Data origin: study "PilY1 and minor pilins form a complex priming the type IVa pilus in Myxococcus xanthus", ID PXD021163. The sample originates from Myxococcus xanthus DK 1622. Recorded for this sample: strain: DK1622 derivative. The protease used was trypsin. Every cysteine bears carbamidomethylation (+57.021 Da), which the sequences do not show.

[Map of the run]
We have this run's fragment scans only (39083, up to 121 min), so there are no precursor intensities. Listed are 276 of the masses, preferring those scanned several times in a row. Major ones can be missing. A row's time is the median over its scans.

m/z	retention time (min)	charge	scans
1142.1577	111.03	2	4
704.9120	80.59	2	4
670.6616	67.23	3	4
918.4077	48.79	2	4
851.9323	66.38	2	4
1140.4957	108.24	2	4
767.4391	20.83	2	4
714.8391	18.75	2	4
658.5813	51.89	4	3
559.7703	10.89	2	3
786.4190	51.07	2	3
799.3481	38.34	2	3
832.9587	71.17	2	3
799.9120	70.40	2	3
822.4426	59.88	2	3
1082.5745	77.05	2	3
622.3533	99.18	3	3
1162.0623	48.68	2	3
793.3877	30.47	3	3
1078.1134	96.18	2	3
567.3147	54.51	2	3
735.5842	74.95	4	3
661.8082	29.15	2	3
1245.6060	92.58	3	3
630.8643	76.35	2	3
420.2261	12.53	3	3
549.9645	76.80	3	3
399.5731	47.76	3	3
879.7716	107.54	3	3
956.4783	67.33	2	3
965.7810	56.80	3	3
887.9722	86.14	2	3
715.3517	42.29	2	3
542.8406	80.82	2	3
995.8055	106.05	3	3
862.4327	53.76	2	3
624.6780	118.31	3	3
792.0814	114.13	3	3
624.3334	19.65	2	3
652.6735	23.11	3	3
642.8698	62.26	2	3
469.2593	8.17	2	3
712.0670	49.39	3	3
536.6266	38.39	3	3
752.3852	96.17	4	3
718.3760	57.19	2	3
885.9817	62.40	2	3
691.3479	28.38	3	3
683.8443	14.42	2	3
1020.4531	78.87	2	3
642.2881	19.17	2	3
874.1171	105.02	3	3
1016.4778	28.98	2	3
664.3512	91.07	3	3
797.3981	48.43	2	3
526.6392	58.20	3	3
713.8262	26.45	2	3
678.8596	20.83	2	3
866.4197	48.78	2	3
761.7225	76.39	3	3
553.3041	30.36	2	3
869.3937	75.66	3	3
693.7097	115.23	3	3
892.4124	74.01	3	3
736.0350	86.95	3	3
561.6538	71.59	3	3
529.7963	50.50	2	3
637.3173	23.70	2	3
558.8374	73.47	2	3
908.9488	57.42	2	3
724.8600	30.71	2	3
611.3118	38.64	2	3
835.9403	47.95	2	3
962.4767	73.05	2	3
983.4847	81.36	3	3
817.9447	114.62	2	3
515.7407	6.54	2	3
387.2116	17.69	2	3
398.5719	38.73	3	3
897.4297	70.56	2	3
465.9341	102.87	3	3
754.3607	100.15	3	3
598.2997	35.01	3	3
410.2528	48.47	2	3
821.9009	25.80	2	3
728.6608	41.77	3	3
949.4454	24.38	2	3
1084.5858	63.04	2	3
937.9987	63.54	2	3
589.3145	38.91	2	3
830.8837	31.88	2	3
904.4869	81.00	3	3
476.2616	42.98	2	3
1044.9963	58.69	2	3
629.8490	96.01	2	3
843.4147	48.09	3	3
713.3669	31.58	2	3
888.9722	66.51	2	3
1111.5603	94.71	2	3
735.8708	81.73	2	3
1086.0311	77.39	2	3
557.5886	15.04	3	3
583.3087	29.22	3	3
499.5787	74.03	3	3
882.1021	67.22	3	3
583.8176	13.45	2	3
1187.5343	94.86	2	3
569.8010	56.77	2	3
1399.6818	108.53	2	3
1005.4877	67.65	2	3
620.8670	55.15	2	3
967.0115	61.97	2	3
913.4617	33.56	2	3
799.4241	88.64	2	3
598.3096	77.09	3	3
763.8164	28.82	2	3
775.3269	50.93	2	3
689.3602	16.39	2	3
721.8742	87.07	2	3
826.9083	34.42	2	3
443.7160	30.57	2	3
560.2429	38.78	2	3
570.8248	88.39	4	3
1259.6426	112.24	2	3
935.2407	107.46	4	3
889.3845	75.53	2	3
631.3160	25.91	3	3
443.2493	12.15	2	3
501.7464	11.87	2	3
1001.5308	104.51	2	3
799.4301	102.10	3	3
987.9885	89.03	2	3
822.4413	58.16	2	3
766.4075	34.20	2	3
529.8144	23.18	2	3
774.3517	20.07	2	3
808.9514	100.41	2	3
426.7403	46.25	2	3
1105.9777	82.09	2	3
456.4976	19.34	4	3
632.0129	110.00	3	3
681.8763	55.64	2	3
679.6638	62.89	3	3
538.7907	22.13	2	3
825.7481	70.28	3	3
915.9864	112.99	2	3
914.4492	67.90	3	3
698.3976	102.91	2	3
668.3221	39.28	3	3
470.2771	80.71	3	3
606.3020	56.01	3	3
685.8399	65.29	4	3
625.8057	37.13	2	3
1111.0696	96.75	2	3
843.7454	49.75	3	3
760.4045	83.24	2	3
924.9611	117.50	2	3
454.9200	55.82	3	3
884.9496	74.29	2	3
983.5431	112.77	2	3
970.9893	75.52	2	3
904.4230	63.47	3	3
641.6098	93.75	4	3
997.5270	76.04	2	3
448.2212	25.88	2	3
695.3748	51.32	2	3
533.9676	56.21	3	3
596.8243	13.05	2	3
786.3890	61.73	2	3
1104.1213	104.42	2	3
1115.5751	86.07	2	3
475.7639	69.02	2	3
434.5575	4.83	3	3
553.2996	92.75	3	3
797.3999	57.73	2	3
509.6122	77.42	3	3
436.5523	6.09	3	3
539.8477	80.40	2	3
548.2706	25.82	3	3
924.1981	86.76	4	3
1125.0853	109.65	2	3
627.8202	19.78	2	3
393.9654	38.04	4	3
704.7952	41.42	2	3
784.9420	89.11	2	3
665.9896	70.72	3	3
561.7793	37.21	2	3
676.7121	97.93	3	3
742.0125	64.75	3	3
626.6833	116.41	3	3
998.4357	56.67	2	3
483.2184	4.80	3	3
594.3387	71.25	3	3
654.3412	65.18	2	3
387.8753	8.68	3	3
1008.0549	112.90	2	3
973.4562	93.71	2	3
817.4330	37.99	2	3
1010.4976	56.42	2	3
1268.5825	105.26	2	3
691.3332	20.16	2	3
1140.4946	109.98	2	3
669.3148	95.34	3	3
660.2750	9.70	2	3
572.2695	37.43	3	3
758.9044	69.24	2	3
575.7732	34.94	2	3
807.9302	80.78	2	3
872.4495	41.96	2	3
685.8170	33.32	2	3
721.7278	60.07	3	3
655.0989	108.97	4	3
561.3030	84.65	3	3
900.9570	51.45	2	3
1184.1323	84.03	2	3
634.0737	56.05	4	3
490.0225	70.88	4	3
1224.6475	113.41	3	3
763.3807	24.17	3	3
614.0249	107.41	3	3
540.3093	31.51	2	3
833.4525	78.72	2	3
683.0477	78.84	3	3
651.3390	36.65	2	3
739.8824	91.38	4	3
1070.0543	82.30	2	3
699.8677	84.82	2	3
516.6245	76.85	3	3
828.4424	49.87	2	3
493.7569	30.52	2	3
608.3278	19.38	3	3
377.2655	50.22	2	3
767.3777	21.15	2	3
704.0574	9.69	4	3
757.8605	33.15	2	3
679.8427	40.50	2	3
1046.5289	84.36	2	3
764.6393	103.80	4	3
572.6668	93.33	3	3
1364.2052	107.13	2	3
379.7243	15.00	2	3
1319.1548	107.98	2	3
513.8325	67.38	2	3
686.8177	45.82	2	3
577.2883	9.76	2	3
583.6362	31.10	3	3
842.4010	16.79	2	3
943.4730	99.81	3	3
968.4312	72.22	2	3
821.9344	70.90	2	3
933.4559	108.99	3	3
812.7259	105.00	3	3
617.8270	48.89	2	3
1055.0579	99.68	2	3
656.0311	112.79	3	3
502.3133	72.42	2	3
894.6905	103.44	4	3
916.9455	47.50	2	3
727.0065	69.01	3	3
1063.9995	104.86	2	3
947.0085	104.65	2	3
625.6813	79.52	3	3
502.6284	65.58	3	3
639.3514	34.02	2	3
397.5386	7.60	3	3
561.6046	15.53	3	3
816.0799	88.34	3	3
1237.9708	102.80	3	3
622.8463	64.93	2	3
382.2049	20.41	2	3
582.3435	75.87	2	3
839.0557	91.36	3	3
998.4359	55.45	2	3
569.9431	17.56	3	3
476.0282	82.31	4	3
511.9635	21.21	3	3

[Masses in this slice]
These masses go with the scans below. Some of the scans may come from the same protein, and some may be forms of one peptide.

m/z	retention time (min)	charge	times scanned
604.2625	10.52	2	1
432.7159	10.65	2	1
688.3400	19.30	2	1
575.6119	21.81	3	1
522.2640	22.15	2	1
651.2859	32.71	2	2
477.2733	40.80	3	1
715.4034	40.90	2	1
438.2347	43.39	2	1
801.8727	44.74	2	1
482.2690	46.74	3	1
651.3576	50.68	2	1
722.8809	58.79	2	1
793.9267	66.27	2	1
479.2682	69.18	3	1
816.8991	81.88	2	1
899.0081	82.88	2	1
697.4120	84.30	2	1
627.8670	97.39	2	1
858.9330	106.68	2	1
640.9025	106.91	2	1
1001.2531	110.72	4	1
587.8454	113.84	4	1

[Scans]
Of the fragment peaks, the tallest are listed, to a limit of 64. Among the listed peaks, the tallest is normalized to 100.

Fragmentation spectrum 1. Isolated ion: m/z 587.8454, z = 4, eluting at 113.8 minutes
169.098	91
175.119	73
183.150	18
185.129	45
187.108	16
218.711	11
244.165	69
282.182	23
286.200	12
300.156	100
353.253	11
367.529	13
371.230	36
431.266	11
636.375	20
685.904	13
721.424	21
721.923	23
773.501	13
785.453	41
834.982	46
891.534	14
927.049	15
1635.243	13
Matched peaks:
175.119: y1 +R
636.375: y13^2
685.904: y14^2 +V
721.424: y15^2 +A
785.453: y16^2 +Q
834.982: y17^2 +V
891.534: y18^2 +I
927.049: y19^2 +A
185.129: b2 +LA
300.156: b3 +D
169.098: int(PA)
282.182: int(PAI)
721.923: y15^2 iso1
Best hit: LADVPAIVQAVAARFGAGPLAGKR
Probability correct: 0.90
From: Coenzyme A biosynthesis bifunctional protein CoaBC (coaBC, Q1D455)

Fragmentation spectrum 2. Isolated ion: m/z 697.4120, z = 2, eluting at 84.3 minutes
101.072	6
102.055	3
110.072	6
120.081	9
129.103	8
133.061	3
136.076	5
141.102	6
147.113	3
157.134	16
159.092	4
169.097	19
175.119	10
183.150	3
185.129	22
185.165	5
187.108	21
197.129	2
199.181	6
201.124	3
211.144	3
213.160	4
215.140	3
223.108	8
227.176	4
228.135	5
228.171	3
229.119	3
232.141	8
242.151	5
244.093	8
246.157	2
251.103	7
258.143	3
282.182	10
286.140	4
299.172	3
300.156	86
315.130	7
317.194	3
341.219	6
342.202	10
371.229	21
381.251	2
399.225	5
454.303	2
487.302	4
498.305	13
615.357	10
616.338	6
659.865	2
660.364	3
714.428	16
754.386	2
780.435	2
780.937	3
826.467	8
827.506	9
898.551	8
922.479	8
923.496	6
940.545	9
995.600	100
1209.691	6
Relative to scan 1, the neutral mass is about 954.54 Da lighter. The peaks in common include that scan's b2, b3 and y1.
Matched peaks:
175.119: y1 +R
246.157: y2 +A
317.194: y3 +A
487.302: y5 +AV
615.357: y6 +Q
714.428: y7 +V
827.506: y8 +I
898.551: y9 +A
995.600: y10 +P
498.305: y10^2
1209.691: y12 +DV
185.129: b2 +LA
300.156: b3 +D
399.225: b4 +V
157.134: a2
371.229: a4
141.102: int(PA-28)
169.097: int(PA)
185.165: int(IV-28)
197.129: int(VP)
213.160: int(IV)
228.135: int(VQ)
242.151: int(AVA)
282.182: int(PAI)
286.140: int(ADV)
299.172: int(VQA)
341.219: int(IVQ)
381.251: int(VPAI)
101.072: Q immonium
Best hit: LADVPAIVQAVAAR
Probability correct: 0.99
From: Coenzyme A biosynthesis bifunctional protein CoaBC (coaBC, Q1D455)

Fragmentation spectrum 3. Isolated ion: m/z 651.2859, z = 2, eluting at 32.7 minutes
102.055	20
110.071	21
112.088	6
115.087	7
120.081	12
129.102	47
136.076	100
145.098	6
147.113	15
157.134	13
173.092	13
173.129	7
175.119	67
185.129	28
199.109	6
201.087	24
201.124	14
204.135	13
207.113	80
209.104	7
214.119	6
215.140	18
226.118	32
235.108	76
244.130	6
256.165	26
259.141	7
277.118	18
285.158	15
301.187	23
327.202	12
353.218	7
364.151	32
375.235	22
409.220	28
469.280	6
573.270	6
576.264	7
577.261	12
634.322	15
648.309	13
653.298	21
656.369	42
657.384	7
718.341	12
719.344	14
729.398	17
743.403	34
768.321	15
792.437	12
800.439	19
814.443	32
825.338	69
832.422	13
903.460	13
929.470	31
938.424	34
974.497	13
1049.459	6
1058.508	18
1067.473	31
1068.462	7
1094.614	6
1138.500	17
Matched peaks:
175.119: y1 +R
409.220: y3 +AY
653.298: y5 +ED
768.321: y6 +D
825.338: y7 +G
938.424: y8 +L
1067.473: y9 +E
1138.500: y10 +A
235.108: b2 +YA
364.151: b3 +E
1049.459: y9-18
207.113: a2
173.092: int(AE-28)
201.087: int(AE)
102.055: E immonium
112.088: R-17 immonium
136.076: Y immonium
Best hit: YAELGDEDAYR
Probability correct: 0.99
From: DUF2378 family protein (MXAN_6022, Q1CZL6)

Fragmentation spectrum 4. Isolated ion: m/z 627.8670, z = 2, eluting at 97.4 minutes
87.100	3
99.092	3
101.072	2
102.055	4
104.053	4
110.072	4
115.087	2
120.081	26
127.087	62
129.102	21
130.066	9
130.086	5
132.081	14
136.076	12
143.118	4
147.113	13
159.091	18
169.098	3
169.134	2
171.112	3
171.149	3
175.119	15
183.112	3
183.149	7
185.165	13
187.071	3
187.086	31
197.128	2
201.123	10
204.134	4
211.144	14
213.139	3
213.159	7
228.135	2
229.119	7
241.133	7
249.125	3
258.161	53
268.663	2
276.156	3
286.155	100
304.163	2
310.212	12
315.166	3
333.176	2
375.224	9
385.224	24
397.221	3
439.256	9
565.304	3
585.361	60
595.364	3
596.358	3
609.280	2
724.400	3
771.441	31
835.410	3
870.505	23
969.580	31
Matched peaks:
147.113: y1 +K
276.156: y2 +E
375.224: y3 +V
585.361: y5 +PL
771.441: y6 +W
870.505: y7 +V
969.580: y8 +V
286.155: b2 +VW
385.224: b3 +V
129.102: y1-18
130.086: y1-17
258.161: a2
183.149: int(PL-28)
185.165: int(LV-28)
201.123: int(VE-28)
211.144: int(PL)
213.159: int(LV)
229.119: int(VE)
310.212: int(PLV)
397.221: int(WPL)
439.256: int(PLVE)
102.055: E immonium
159.091: W immonium
Best hit: VWVVWPLVEK
Probability correct: 0.99
From: Lipoprotein (MXAN_6922, Q1CX37)

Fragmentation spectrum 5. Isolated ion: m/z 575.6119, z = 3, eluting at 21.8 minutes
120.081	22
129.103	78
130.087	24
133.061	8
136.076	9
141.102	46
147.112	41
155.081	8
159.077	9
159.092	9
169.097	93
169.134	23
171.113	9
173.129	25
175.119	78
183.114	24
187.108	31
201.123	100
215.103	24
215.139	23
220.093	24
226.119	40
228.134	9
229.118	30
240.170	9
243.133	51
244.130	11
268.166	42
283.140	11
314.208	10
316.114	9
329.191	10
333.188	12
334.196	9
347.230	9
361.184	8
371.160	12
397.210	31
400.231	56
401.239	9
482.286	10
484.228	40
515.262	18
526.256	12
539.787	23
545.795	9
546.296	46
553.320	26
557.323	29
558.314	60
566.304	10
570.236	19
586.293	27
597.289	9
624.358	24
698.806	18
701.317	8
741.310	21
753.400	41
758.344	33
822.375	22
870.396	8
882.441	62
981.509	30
Matched peaks: none made
Best hit: no peptide assigned

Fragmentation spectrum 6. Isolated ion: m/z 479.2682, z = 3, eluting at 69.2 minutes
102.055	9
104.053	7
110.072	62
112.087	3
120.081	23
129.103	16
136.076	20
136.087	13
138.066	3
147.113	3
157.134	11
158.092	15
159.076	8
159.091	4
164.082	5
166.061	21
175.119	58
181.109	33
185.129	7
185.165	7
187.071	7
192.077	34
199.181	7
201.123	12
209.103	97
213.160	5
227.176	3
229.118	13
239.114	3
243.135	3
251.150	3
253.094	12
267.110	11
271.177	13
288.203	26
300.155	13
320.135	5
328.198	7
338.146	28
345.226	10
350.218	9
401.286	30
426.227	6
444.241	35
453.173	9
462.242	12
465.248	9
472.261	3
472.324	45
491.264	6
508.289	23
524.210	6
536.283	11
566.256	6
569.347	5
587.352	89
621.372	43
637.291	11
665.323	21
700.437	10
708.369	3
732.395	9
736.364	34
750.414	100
Matched peaks:
175.119: y1 +R
288.203: y2 +L
401.286: y3 +L
472.324: y4 +A
587.352: y5 +D
700.437: y6 +L
213.160: b2 +VL
350.218: b3 +H
465.248: b4 +D
536.283: b5 +A
665.323: b6 +E
736.364: b7 +A
158.092: y1-17
271.177: y2-17
185.165: a2
508.289: a5
708.369: a7
300.155: int(ALD)
453.173: int(HDAE)
102.055: E immonium
110.072: H immonium
112.087: R-17 immonium
Best hit: VLHDAEALDALLR
Probability correct: 0.99
From: Methyltransferase, CheR family (MXAN_0713, Q1DEE2)

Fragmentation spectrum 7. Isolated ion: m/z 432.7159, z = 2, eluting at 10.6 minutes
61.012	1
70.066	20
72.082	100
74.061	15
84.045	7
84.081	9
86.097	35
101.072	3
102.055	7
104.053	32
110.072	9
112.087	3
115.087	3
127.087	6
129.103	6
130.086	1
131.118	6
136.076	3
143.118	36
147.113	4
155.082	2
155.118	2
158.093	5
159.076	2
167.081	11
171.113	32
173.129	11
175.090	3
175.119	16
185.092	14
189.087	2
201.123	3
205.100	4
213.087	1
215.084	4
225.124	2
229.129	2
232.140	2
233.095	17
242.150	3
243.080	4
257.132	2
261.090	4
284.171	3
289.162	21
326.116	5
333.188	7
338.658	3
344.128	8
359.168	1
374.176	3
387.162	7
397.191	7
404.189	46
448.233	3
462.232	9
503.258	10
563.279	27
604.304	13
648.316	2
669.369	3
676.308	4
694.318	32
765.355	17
Matched peaks:
175.119: y1 +R
333.188: y3 +SA
462.232: y4 +E
563.279: y5 +T
694.318: y6 +M
765.355: y7 +A
171.113: b2 +VA
158.093: y1-17
229.129: y2-17
676.308: y6-18
338.658: y6-18^2
374.176: y7-18^2
143.118: a2
159.076: int(SA)
205.100: int(MT-28)
215.084: int(MT-18)
233.095: int(MT)
72.082: V immonium
74.061: T immonium
84.045: E-18 immonium
102.055: E immonium
104.053: M immonium
112.087: R-17 immonium
Best hit: VAMTESAR
Probability correct: 0.99
From: Coenzyme A biosynthesis bifunctional protein CoaBC (coaBC, Q1D455)

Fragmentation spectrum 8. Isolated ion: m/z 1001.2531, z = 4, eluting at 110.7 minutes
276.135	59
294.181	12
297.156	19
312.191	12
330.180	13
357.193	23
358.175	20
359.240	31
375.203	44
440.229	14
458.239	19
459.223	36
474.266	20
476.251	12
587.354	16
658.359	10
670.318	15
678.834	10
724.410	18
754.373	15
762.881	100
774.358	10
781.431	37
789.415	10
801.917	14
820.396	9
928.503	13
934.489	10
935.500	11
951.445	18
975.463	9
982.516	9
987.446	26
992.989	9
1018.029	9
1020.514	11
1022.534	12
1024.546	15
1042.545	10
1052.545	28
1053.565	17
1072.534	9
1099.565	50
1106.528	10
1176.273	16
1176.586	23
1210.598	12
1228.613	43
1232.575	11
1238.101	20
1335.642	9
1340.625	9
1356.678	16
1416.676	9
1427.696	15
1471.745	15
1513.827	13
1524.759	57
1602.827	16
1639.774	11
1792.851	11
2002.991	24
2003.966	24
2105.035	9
Matched peaks:
359.240: y3 +LAR
474.266: y4 +D
587.354: y5 +L
294.181: y5^2
724.410: y6 +H
781.431: y7 +G
928.503: y8 +F
1042.545: y9 +N
1099.565: y10 +G
1228.613: y11 +E
1356.678: y12 +Q
678.834: y12^2
1427.696: y13 +A
1524.759: y14 +P
762.881: y14^2
1639.774: y15 +D
820.396: y15^2
975.463: y17^2 +YF
1238.101: y22^2
1072.534: y29^3
276.135: b2 +QF
375.203: b3 +V
476.251: b4 +T
1024.546: y9-18
1210.598: y11-18
670.318: y12-17^2
754.373: y14-17^2
357.193: b3-18
358.175: b3-17
458.239: b4-18
459.223: b4-17
1018.029: b19-18^2
297.156: int(PAQ)
312.191: int(TPL)
658.359: int(PLTFQA)
Best hit: QFVTPLTFQALSGHPVLTDYFDPAQEGNFGHLDLAR
Probability correct: 0.99
From: Coenzyme A biosynthesis bifunctional protein CoaBC (coaBC, Q1D455)

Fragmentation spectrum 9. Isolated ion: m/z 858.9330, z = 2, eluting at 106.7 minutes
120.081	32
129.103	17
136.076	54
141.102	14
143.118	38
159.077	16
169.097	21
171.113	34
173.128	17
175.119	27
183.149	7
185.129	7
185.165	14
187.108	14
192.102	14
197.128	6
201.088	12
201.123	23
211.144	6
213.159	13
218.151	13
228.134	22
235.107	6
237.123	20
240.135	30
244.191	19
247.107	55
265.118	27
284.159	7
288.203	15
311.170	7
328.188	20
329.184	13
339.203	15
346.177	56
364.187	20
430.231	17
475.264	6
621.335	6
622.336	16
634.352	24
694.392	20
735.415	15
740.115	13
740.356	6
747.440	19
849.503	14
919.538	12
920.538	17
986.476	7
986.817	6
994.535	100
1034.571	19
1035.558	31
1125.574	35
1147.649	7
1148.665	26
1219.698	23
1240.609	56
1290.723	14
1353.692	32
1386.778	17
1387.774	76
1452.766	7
Matched peaks:
175.119: y1 +R
288.203: y2 +I
621.335: y5 +FGE
994.535: y8 +PLY
1125.574: y9 +M
1240.609: y10 +D
1353.692: y11 +L
1452.766: y12 +V
265.118: b2 +YT
364.187: b3 +V
247.107: b2-18
346.177: b3-18
237.123: a2
328.188: int(VLD)
120.081: F immonium
136.076: Y immonium
Best hit: YTVLDMPLYFGEIR
Probability correct: 0.90
From: Glycerophosphoryl diester phosphodiesterase family protein (MXAN_2592, Q1D962)

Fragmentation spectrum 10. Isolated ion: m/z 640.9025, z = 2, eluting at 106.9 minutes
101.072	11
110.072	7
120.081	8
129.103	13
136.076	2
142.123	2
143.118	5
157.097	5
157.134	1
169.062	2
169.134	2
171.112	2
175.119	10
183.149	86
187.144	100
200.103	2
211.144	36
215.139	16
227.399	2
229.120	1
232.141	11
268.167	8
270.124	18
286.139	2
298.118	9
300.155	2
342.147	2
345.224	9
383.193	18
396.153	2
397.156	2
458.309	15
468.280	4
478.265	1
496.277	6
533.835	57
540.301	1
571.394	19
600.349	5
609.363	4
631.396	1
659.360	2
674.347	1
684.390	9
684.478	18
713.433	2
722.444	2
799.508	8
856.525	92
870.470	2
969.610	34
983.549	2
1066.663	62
Matched peaks:
175.119: y1 +R
232.141: y2 +G
345.224: y3 +L
458.309: y4 +L
571.394: y5 +L
684.478: y6 +L
799.508: y7 +D
856.525: y8 +G
969.610: y9 +L
1066.663: y10 +P
533.835: y10^2
215.139: b2 +TI
187.144: a2
143.118: int(LG-28)
171.112: int(LG)
183.149: int(IP-28)
211.144: int(IP)
229.120: int(DL)
268.167: int(PLG)
286.139: int(LGD)
383.193: int(PLGD)
496.277: int(PLGDL)
609.363: int(PLGDLL)
Best hit: TIPLGDLLLLGR
Probability correct: 0.99
From: Ribonuclease 3 (rnc, Q1D5X9)

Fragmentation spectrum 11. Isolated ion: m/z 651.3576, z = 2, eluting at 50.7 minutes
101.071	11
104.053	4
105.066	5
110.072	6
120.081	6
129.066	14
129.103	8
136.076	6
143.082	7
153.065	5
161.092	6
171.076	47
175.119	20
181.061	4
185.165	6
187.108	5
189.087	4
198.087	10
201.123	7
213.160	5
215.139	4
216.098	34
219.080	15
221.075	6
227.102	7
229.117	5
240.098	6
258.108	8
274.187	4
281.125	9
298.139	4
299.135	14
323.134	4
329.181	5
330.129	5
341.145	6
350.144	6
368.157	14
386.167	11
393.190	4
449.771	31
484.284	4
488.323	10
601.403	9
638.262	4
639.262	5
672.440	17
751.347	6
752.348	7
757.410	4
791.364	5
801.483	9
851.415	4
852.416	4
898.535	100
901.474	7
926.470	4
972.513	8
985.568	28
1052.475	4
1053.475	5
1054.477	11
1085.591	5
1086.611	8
Matched peaks:
175.119: y1 +R
274.187: y2 +V
488.323: y4 +TL
601.403: y5 +L
672.440: y6 +A
801.483: y7 +E
898.535: y8 +P
449.771: y8^2
985.568: y9 +S
1086.611: y10 +T
129.066: b2 +GA
216.098: b3 +S
484.284: y9-18^2
198.087: b3-18
299.135: b4-18
386.167: b5-18
101.071: a2
161.092: int(ST-28)
171.076: int(ST-18)
185.165: int(LV-28)
189.087: int(ST)
213.160: int(LV)
215.139: int(LT)
227.102: int(PE)
298.139: int(PEA)
Best hit: GASTSPEALTLVR
Probability correct: 0.99
From: Coenzyme A biosynthesis bifunctional protein CoaBC (coaBC, Q1D455)

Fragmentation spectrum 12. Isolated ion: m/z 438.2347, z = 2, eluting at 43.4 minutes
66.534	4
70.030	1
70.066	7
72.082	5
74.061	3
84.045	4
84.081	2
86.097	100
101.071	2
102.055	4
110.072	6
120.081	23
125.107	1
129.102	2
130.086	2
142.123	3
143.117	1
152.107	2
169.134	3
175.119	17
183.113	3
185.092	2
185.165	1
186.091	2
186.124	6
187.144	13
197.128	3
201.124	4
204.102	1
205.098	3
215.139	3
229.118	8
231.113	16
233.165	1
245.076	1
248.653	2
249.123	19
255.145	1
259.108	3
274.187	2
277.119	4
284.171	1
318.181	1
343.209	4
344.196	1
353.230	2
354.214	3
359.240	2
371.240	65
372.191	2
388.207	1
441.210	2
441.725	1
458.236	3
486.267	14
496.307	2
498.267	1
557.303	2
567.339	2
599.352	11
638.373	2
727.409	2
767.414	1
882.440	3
Matched peaks:
175.119: y1 +R
274.187: y2 +V
371.240: y3 +P
486.267: y4 +D
599.352: y5 +L
277.119: b2 +EF
353.230: y3-18
354.214: y3-17
259.108: b2-18
372.191: b3-18
102.055: a1
249.123: a2
169.134: int(PV-28)
197.128: int(PV)
201.124: int(LD-28)
229.118: int(LD)
70.066: P immonium
72.082: V immonium
84.045: E-18 immonium
86.097: L/I immonium
120.081: F immonium
Best hit: EFLDPVR
Probability correct: 0.99
From: Coenzyme A biosynthesis bifunctional protein CoaBC (coaBC, Q1D455)

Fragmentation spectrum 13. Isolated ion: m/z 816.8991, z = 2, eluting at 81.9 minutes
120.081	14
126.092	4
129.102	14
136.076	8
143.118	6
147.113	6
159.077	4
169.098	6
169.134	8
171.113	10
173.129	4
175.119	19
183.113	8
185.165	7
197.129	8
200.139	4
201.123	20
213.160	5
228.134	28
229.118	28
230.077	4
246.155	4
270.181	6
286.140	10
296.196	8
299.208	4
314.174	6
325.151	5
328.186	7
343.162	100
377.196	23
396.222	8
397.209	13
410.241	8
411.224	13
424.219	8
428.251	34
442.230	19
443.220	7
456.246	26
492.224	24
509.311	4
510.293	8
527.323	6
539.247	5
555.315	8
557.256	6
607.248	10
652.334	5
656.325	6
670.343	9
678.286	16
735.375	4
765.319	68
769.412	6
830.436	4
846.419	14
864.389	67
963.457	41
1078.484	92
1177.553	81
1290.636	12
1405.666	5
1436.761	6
Matched peaks:
175.119: y1 +R
246.155: y2 +A
377.196: y3 +M
492.224: y4 +D
607.248: y5 +D
678.286: y6 +A
765.319: y7 +S
864.389: y8 +V
963.457: y9 +V
1078.484: y10 +D
1177.553: y11 +V
1290.636: y12 +I
1405.666: y13 +D
228.134: b3 +GGL
343.162: b4 +D
456.246: b5 +I
555.315: b6 +V
670.343: b7 +D
769.412: b8 +V
325.151: b4-18
652.334: b7-18
200.139: a3
428.251: a5
527.323: a6
143.118: int(GL-28)
159.077: int(SA)
171.113: int(GL)
185.165: int(IV-28)
201.123: int(LD-28)
213.160: int(IV)
229.118: int(LD)
286.140: int(GLD)
328.186: int(DIV)
Best hit: GGLDIVDVVSADDMAR
Probability correct: 0.99
From: Coenzyme A biosynthesis bifunctional protein CoaBC (coaBC, Q1D455)

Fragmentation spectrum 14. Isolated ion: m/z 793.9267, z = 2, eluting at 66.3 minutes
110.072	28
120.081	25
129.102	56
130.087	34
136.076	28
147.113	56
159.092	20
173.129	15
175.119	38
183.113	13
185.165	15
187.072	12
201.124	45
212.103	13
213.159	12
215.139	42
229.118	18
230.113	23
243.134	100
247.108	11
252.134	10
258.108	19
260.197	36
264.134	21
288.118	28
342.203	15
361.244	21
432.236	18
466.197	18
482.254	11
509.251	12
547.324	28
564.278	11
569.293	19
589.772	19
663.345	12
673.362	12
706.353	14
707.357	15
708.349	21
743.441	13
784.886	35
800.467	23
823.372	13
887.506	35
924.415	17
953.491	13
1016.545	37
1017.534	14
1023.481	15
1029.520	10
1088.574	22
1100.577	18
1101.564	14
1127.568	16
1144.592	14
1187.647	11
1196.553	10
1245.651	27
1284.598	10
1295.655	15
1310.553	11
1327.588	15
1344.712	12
Matched peaks:
147.113: y1 +K
260.197: y2 +L
361.244: y3 +T
547.324: y4 +W
743.441: y6 +PV
800.467: y7 +G
887.506: y8 +S
1016.545: y9 +E
1144.592: y10 +Q
1245.651: y11 +T
1344.712: y12 +V
243.134: b2 +LE
342.203: b3 +V
129.102: y1-18
130.087: y1-17
1127.568: y10-17
215.139: a2
173.129: int(VT-28)
183.113: int(VT-18)
201.124: int(VT)
212.103: int(TQ-18)
229.118: int(EV)
230.113: int(TQ)
258.108: int(QE)
159.092: W immonium
Best hit: LEVTQESGPVWTLK
Probability correct: 0.99
From: Lipoprotein (MXAN_6922, Q1CX37)

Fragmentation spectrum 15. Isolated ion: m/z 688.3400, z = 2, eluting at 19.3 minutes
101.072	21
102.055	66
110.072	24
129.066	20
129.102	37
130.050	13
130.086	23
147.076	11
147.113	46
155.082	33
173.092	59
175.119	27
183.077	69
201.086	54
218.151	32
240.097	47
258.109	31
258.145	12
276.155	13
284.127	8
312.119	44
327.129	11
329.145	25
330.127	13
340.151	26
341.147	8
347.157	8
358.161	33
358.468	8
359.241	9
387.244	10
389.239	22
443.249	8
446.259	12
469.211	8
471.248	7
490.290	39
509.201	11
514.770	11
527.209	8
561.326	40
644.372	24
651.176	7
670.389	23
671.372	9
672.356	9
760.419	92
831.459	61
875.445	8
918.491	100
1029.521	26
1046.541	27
Matched peaks:
147.113: y1 +K
276.155: y2 +E
389.239: y3 +L
490.290: y4 +T
561.326: y5 +A
760.419: y7 +AQ
831.459: y8 +A
918.491: y9 +S
1046.541: y10 +Q
201.086: b2 +EA
330.127: b3 +E
129.102: y1-18
130.086: y1-17
258.145: y2-18
671.372: y6-18
672.356: y6-17
1029.521: y10-17
514.770: y10-18^2
183.077: b2-18
312.119: b3-18
527.209: b5-18
102.055: a1
173.092: a2
240.097: int(EQ-18)
258.109: int(EQ)
329.145: int(AEQ)
101.072: Q immonium
Best hit: EAEQSAAQATLEK
Probability correct: 0.99
From: Ribonuclease 3 (rnc, Q1D5X9)

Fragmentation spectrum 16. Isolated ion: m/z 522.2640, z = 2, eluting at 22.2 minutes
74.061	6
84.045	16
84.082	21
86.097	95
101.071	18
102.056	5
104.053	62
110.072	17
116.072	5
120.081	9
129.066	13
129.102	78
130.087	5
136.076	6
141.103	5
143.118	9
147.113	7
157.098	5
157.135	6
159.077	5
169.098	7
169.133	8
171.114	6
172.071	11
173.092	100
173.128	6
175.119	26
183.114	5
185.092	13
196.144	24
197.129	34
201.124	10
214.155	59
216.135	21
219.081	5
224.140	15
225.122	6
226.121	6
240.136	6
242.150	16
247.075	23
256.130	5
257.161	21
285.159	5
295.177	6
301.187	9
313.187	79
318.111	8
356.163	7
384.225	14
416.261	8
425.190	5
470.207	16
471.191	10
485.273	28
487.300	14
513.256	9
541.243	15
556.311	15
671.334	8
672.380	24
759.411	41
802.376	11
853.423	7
Matched peaks:
173.092: y2 +PG
301.187: y3 +K
485.273: y5 +PS
556.311: y6 +A
671.334: y7 +D
802.376: y8 +M
242.150: b2 +QI
224.140: b2-18
225.122: b2-17
356.163: b3-17
470.207: b4-18
471.191: b4-17
541.243: b5-18
853.423: b8-18
101.071: a1
214.155: a2
513.256: parent-18^2
141.103: int(AP-28)
157.098: int(PS-28)
169.098: int(AP)
185.092: int(PS)
216.135: int(SK)
219.081: int(MD-28)
247.075: int(MD)
256.130: int(APS)
295.177: int(PSK-18)
313.187: int(PSK)
318.111: int(MDA)
384.225: int(APSK)
84.045: Q-17 immonium
84.082: K-17 immonium
86.097: L/I immonium
104.053: M immonium
Best hit: QIMDAPSKPG
Probability correct: 0.99
From: Glycerophosphoryl diester phosphodiesterase family protein (MXAN_2592, Q1D962)

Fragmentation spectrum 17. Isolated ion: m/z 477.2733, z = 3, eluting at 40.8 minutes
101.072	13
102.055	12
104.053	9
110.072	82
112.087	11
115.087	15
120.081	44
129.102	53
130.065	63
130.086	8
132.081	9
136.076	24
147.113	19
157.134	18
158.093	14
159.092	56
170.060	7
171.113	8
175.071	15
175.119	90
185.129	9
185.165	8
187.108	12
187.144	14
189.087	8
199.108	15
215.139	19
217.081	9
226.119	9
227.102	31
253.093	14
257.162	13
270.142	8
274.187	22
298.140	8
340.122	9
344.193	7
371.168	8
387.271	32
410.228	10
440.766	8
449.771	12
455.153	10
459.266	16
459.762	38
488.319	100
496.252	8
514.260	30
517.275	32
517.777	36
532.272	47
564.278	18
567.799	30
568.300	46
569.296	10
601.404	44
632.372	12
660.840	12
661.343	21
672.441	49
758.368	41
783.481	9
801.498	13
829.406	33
Against scan 11, this peptide measures about 128.10 Da heavier. Recurring here: scan 11's y1, y2, y4, y5, y6 and y8^2. Moved by the same mass: scan 11's b2 to 257.162 (b3 here), b3 to 344.193 (b4 here).
Matched peaks:
175.119: y1 +R
274.187: y2 +V
387.271: y3 +L
488.319: y4 +T
601.404: y5 +L
672.441: y6 +A
449.771: y8^2 +PE
257.162: b3 +KGA
344.193: b4 +S
532.272: b6 +TS
758.368: b8 +PE
829.406: b9 +A
158.093: y1-17
440.766: y8-18^2
120.081: b3-18^2
514.260: b6-18
157.134: int(AL-28)
185.129: int(AL)
187.144: int(LT-28)
189.087: int(ST)
199.108: int(PE-28)
215.139: int(LT)
227.102: int(PE)
298.140: int(PEA)
102.055: E immonium
112.087: R-17 immonium
Best hit: KGASTSPEALTLVR
Probability correct: 0.99
From: Coenzyme A biosynthesis bifunctional protein CoaBC (coaBC, Q1D455)

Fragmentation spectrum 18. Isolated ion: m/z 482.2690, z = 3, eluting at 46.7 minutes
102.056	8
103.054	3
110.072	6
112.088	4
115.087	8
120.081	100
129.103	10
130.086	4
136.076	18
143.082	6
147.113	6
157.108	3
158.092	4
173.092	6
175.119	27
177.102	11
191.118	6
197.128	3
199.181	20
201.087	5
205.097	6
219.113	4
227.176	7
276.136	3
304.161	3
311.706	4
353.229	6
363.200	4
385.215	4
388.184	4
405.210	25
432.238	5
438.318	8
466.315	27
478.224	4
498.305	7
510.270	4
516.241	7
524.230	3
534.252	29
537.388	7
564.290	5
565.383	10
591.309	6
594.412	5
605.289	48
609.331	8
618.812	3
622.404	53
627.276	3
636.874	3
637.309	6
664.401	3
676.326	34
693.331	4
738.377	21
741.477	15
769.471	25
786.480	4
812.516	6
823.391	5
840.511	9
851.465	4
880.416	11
Matched peaks:
175.119: y1 +R
304.161: y2 +E
405.210: y3 +T
534.252: y4 +E
605.289: y5 +A
676.326: y6 +A
823.391: y7 +F
880.416: y8 +G
353.229: b3 +RPV
466.315: b4 +L
565.383: b5 +V
622.404: b6 +G
311.706: b6^2
769.471: b7 +F
840.511: b8 +A
157.108: y1-18
158.092: y1-17
388.184: y3-17
516.241: y4-18
438.318: a4
537.388: a5
594.412: a6
741.477: a7
812.516: a8
115.087: int(AA-28)
143.082: int(AA)
173.092: int(AE-28)
177.102: int(GF-28)
191.118: int(FA-28)
197.128: int(PV)
201.087: int(AE)
205.097: int(GF)
219.113: int(FA)
276.136: int(GFA)
102.056: E immonium
112.088: R-17 immonium
120.081: F immonium
Best hit: RPVLVGFAAETER
Probability correct: 0.99
From: Coenzyme A biosynthesis bifunctional protein CoaBC (coaBC, Q1D455)

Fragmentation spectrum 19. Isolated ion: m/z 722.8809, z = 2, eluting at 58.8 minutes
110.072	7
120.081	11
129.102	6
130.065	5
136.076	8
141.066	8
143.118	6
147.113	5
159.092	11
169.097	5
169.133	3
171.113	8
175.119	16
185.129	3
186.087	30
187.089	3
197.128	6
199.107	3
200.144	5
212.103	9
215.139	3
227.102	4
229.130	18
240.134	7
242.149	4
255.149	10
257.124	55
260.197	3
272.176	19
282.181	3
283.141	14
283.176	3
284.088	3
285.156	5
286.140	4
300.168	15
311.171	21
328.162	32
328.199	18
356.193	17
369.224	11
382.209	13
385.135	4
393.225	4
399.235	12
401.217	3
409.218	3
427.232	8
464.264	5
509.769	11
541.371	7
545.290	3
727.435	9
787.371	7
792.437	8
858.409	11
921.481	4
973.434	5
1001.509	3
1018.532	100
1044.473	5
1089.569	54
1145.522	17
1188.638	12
Matched peaks:
175.119: y1 +R
393.225: y3 +AF
464.264: y4 +A
792.437: y7 +NTL
921.481: y8 +E
1018.532: y9 +P
509.769: y9^2
1089.569: y10 +A
545.290: y10^2
1188.638: y11 +V
186.087: b3 +GGA
257.124: b4 +A
356.193: b5 +V
427.232: b6 +A
1001.509: y9-17
409.218: b6-18
229.130: a4
328.199: a5
399.235: a6
143.118: int(AV-28)
169.097: int(AP)
171.113: int(AV)
185.129: int(LA)
197.128: int(TL-18)
199.107: int(PE-28)
215.139: int(TL)
227.102: int(PE)
242.149: int(AAV)
120.081: F immonium
187.089: b3 iso1
Best hit: GGAAVAPENTLAAFR
Probability correct: 0.99
From: Glycerophosphoryl diester phosphodiesterase family protein (MXAN_2592, Q1D962)

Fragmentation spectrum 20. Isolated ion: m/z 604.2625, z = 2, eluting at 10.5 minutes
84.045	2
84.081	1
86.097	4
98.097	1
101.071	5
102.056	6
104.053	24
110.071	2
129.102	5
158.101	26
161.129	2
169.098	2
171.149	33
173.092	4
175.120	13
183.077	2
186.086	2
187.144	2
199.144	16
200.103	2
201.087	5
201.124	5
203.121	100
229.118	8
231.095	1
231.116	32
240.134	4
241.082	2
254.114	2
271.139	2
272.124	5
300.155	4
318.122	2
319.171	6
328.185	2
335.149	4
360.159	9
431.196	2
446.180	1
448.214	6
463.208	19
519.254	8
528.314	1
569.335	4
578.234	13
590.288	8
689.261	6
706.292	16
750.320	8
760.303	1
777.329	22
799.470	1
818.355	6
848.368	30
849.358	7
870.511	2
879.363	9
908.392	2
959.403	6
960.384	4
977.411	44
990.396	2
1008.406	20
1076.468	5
Matched peaks:
175.120: y1 +R
335.149: y2 +C
463.208: y3 +Q
578.234: y4 +D
706.292: y5 +Q
777.329: y6 +A
848.368: y7 +A
977.411: y8 +E
231.116: b2 +MV
360.159: b3 +E
431.196: b4 +A
318.122: y2-17
446.180: y3-17
689.261: y5-17
760.303: y6-17
959.403: y8-18
960.384: y8-17
203.121: a2
173.092: int(EA-28)
183.077: int(EA-18)
200.103: int(AQ)
201.087: int(EA)
201.124: int(VE-28)
229.118: int(VE)
254.114: int(EAA-18)
271.139: int(AAQ)
272.124: int(EAA)
300.155: int(VEA)
84.045: E-18 immonium
101.071: Q immonium
102.056: E immonium
104.053: M immonium
Best hit: MVEAAQDQCR
Probability correct: 0.99
From: Lipoprotein (MXAN_6922, Q1CX37)
Probably co-isolated: VVEECAAESGR (2+), giving b2 199.144, y3 319.171, b3 328.185, y4 448.214, y5 519.254, y6 590.288, y7 750.320, y8 879.363, y9 1008.406

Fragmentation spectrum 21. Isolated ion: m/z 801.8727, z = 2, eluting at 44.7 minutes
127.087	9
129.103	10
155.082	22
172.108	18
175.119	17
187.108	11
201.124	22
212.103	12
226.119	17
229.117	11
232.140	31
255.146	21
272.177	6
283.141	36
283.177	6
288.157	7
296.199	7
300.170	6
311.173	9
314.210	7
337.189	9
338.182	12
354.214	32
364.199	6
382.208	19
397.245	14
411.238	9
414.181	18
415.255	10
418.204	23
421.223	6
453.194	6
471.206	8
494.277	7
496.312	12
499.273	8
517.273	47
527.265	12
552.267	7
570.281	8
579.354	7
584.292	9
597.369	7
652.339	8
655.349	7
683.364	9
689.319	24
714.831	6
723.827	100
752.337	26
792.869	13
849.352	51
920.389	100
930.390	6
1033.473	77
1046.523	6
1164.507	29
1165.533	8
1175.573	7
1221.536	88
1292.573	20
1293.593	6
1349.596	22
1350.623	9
Matched peaks:
175.119: y1 +R
232.140: y2 +G
418.204: y4 +GE
517.273: y5 +V
689.319: y7 +GD
849.352: y8 +C
920.389: y9 +A
1033.473: y10 +L
1164.507: y11 +M
1221.536: y12 +G
1292.573: y13 +A
1349.596: y14 +G
723.827: y15^2 +P
752.337: y16^2 +G
311.173: b4
382.208: b5 +A
364.199: b5-18
421.223: b6-18
129.103: a2
283.177: a4
354.214: a5
792.869: parent-18^2
127.087: int(GP-28)
155.082: int(GP)
212.103: int(GPG)
226.119: int(PGA)
283.141: int(GPGA)
414.181: int(PGAGM)
527.265: int(PGAGML)
Best hit: VGPGAGMLACGDVGEGR
Probability correct: 0.99
From: Coenzyme A biosynthesis bifunctional protein CoaBC (coaBC, Q1D455)

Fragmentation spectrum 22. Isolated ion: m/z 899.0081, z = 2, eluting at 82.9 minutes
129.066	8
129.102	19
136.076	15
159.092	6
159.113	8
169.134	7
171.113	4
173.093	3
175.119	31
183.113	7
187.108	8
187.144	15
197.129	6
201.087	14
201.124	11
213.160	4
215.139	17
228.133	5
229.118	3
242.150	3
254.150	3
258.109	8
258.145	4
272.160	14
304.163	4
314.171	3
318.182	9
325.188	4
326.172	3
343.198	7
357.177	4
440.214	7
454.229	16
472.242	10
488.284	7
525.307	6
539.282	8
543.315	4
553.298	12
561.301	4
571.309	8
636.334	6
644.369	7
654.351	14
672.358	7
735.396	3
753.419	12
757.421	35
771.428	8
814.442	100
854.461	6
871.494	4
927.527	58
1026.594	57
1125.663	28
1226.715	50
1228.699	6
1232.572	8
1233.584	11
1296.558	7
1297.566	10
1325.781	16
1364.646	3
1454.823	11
Matched peaks:
175.119: y1 +R
304.163: y2 +E
561.301: y5 +GTV
757.421: y7 +PV
814.442: y8 +G
927.527: y9 +L
1026.594: y10 +V
1125.663: y11 +V
1226.715: y12 +T
1325.781: y13 +V
1454.823: y14 +E
215.139: b2 +TL
272.160: b3 +G
343.198: b4 +A
472.242: b5 +E
571.309: b6 +V
672.358: b7 +T
771.428: b8 +V
197.129: b2-18
254.150: b3-18
325.188: b4-18
454.229: b5-18
553.298: b6-18
654.351: b7-18
753.419: b8-18
187.144: a2
543.315: a6
129.066: int(GA)
171.113: int(LG)
173.093: int(AE-28)
183.113: int(VT-18)
201.087: int(AE)
201.124: int(VT)
213.160: int(VL)
229.118: int(EV)
242.150: int(LGA)
258.109: int(GAE)
258.145: int(VGT)
357.177: int(GAEV)
Best hit: TLGAEVTVVLGPVGTVER
Probability correct: 0.99
From: Coenzyme A biosynthesis bifunctional protein CoaBC (coaBC, Q1D455)

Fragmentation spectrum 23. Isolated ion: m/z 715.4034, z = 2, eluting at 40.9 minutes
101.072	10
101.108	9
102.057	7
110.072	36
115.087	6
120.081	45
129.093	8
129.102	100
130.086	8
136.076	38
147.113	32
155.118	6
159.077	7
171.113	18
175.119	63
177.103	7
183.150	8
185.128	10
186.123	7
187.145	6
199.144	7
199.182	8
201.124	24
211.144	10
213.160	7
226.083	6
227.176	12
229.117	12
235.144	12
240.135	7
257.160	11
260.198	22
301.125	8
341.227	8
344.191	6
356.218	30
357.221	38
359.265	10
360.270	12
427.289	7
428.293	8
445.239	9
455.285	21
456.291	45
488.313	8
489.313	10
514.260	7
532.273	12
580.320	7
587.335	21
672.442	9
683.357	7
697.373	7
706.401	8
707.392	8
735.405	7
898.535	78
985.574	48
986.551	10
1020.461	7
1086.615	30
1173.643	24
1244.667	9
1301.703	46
The same neutral mass as scan 17, at another charge and at about the same time. Recurring here: scan 17's b3, b4, b6, y1, y4 and y6.
Matched peaks:
175.119: y1 +R
488.313: y4 +TLV
672.442: y6 +AL
898.535: y8 +PE
985.574: y9 +S
1086.615: y10 +T
1173.643: y11 +S
587.335: y11^2
1244.667: y12 +A
1301.703: y13 +G
186.123: b2 +KG
257.160: b3 +A
344.191: b4 +S
445.239: b5 +T
532.273: b6 +S
240.135: b3-17
514.260: b6-18
101.108: a1
706.401: parent-18^2
427.289: int(LTLV)
Best hit: KGASTSPEALTLVR
Probability correct: 0.99
From: Coenzyme A biosynthesis bifunctional protein CoaBC (coaBC, Q1D455)

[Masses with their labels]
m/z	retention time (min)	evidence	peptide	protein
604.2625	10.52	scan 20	MVEAAQDQCR	Lipoprotein (Q1CX37)
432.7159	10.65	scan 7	VAMTESAR	coaBC
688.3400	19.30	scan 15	EAEQSAAQATLEK	rnc
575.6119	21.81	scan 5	not assigned	-
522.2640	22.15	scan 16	QIMDAPSKPG	Glycerophosphoryl diester phosphodiesterase family protein (Q1D962)
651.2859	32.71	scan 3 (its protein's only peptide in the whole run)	YAELGDEDAYR	DUF2378 family protein (Q1CZL6) (rests on one peptide)
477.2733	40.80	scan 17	KGASTSPEALTLVR	coaBC
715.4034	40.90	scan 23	KGASTSPEALTLVR	coaBC
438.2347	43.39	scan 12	EFLDPVR	coaBC
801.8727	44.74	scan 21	VGPGAGMLACGDVGEGR	coaBC
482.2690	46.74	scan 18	RPVLVGFAAETER	coaBC
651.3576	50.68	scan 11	GASTSPEALTLVR	coaBC
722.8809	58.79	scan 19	GGAAVAPENTLAAFR	Glycerophosphoryl diester phosphodiesterase family protein (Q1D962)
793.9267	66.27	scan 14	LEVTQESGPVWTLK	Lipoprotein (Q1CX37)
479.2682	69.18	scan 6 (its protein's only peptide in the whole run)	VLHDAEALDALLR	Methyltransferase, CheR family (Q1DEE2) (rests on one peptide)
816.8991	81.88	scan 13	GGLDIVDVVSADDMAR	coaBC
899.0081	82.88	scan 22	TLGAEVTVVLGPVGTVER	coaBC
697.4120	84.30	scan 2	LADVPAIVQAVAAR	coaBC
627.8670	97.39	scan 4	VWVVWPLVEK	Lipoprotein (Q1CX37)
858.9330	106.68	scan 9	YTVLDMPLYFGEIR	Glycerophosphoryl diester phosphodiesterase family protein (Q1D962)
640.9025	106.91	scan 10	TIPLGDLLLLGR	rnc
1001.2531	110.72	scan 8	QFVTPLTFQALSGHPVLTDYFDPAQEGNFGHLDLAR	coaBC
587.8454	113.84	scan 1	LADVPAIVQAVAARFGAGPLAGKR	coaBC

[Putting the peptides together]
- Scans 1, 2, 7, 8, 11, 12, 13, 17, 18, 21, 22 and 23: 11 peptides of Coenzyme A biosynthesis bifunctional protein CoaBC (coaBC, Q1D455). These scans cover residues 40-83, 153-193, 203-209, 229-262, 295-308 and 326-338 of its 406 residues.
- Scans 4, 14 and 20: 3 peptides of Lipoprotein (MXAN_6922, Q1CX37). These scans cover residues 39-62 and 81-90 of its 189 residues.
- Scans 9, 16 and 19: 3 peptides of Glycerophosphoryl diester phosphodiesterase family protein (MXAN_2592, Q1D962). These scans cover residues 22-36, 202-215 and 264-273 of its 273 residues.
- Scans 10 and 15: 2 peptides of Ribonuclease 3 (rnc, Q1D5X9). These scans cover residues 104-115 and 226-238 of its 260 residues.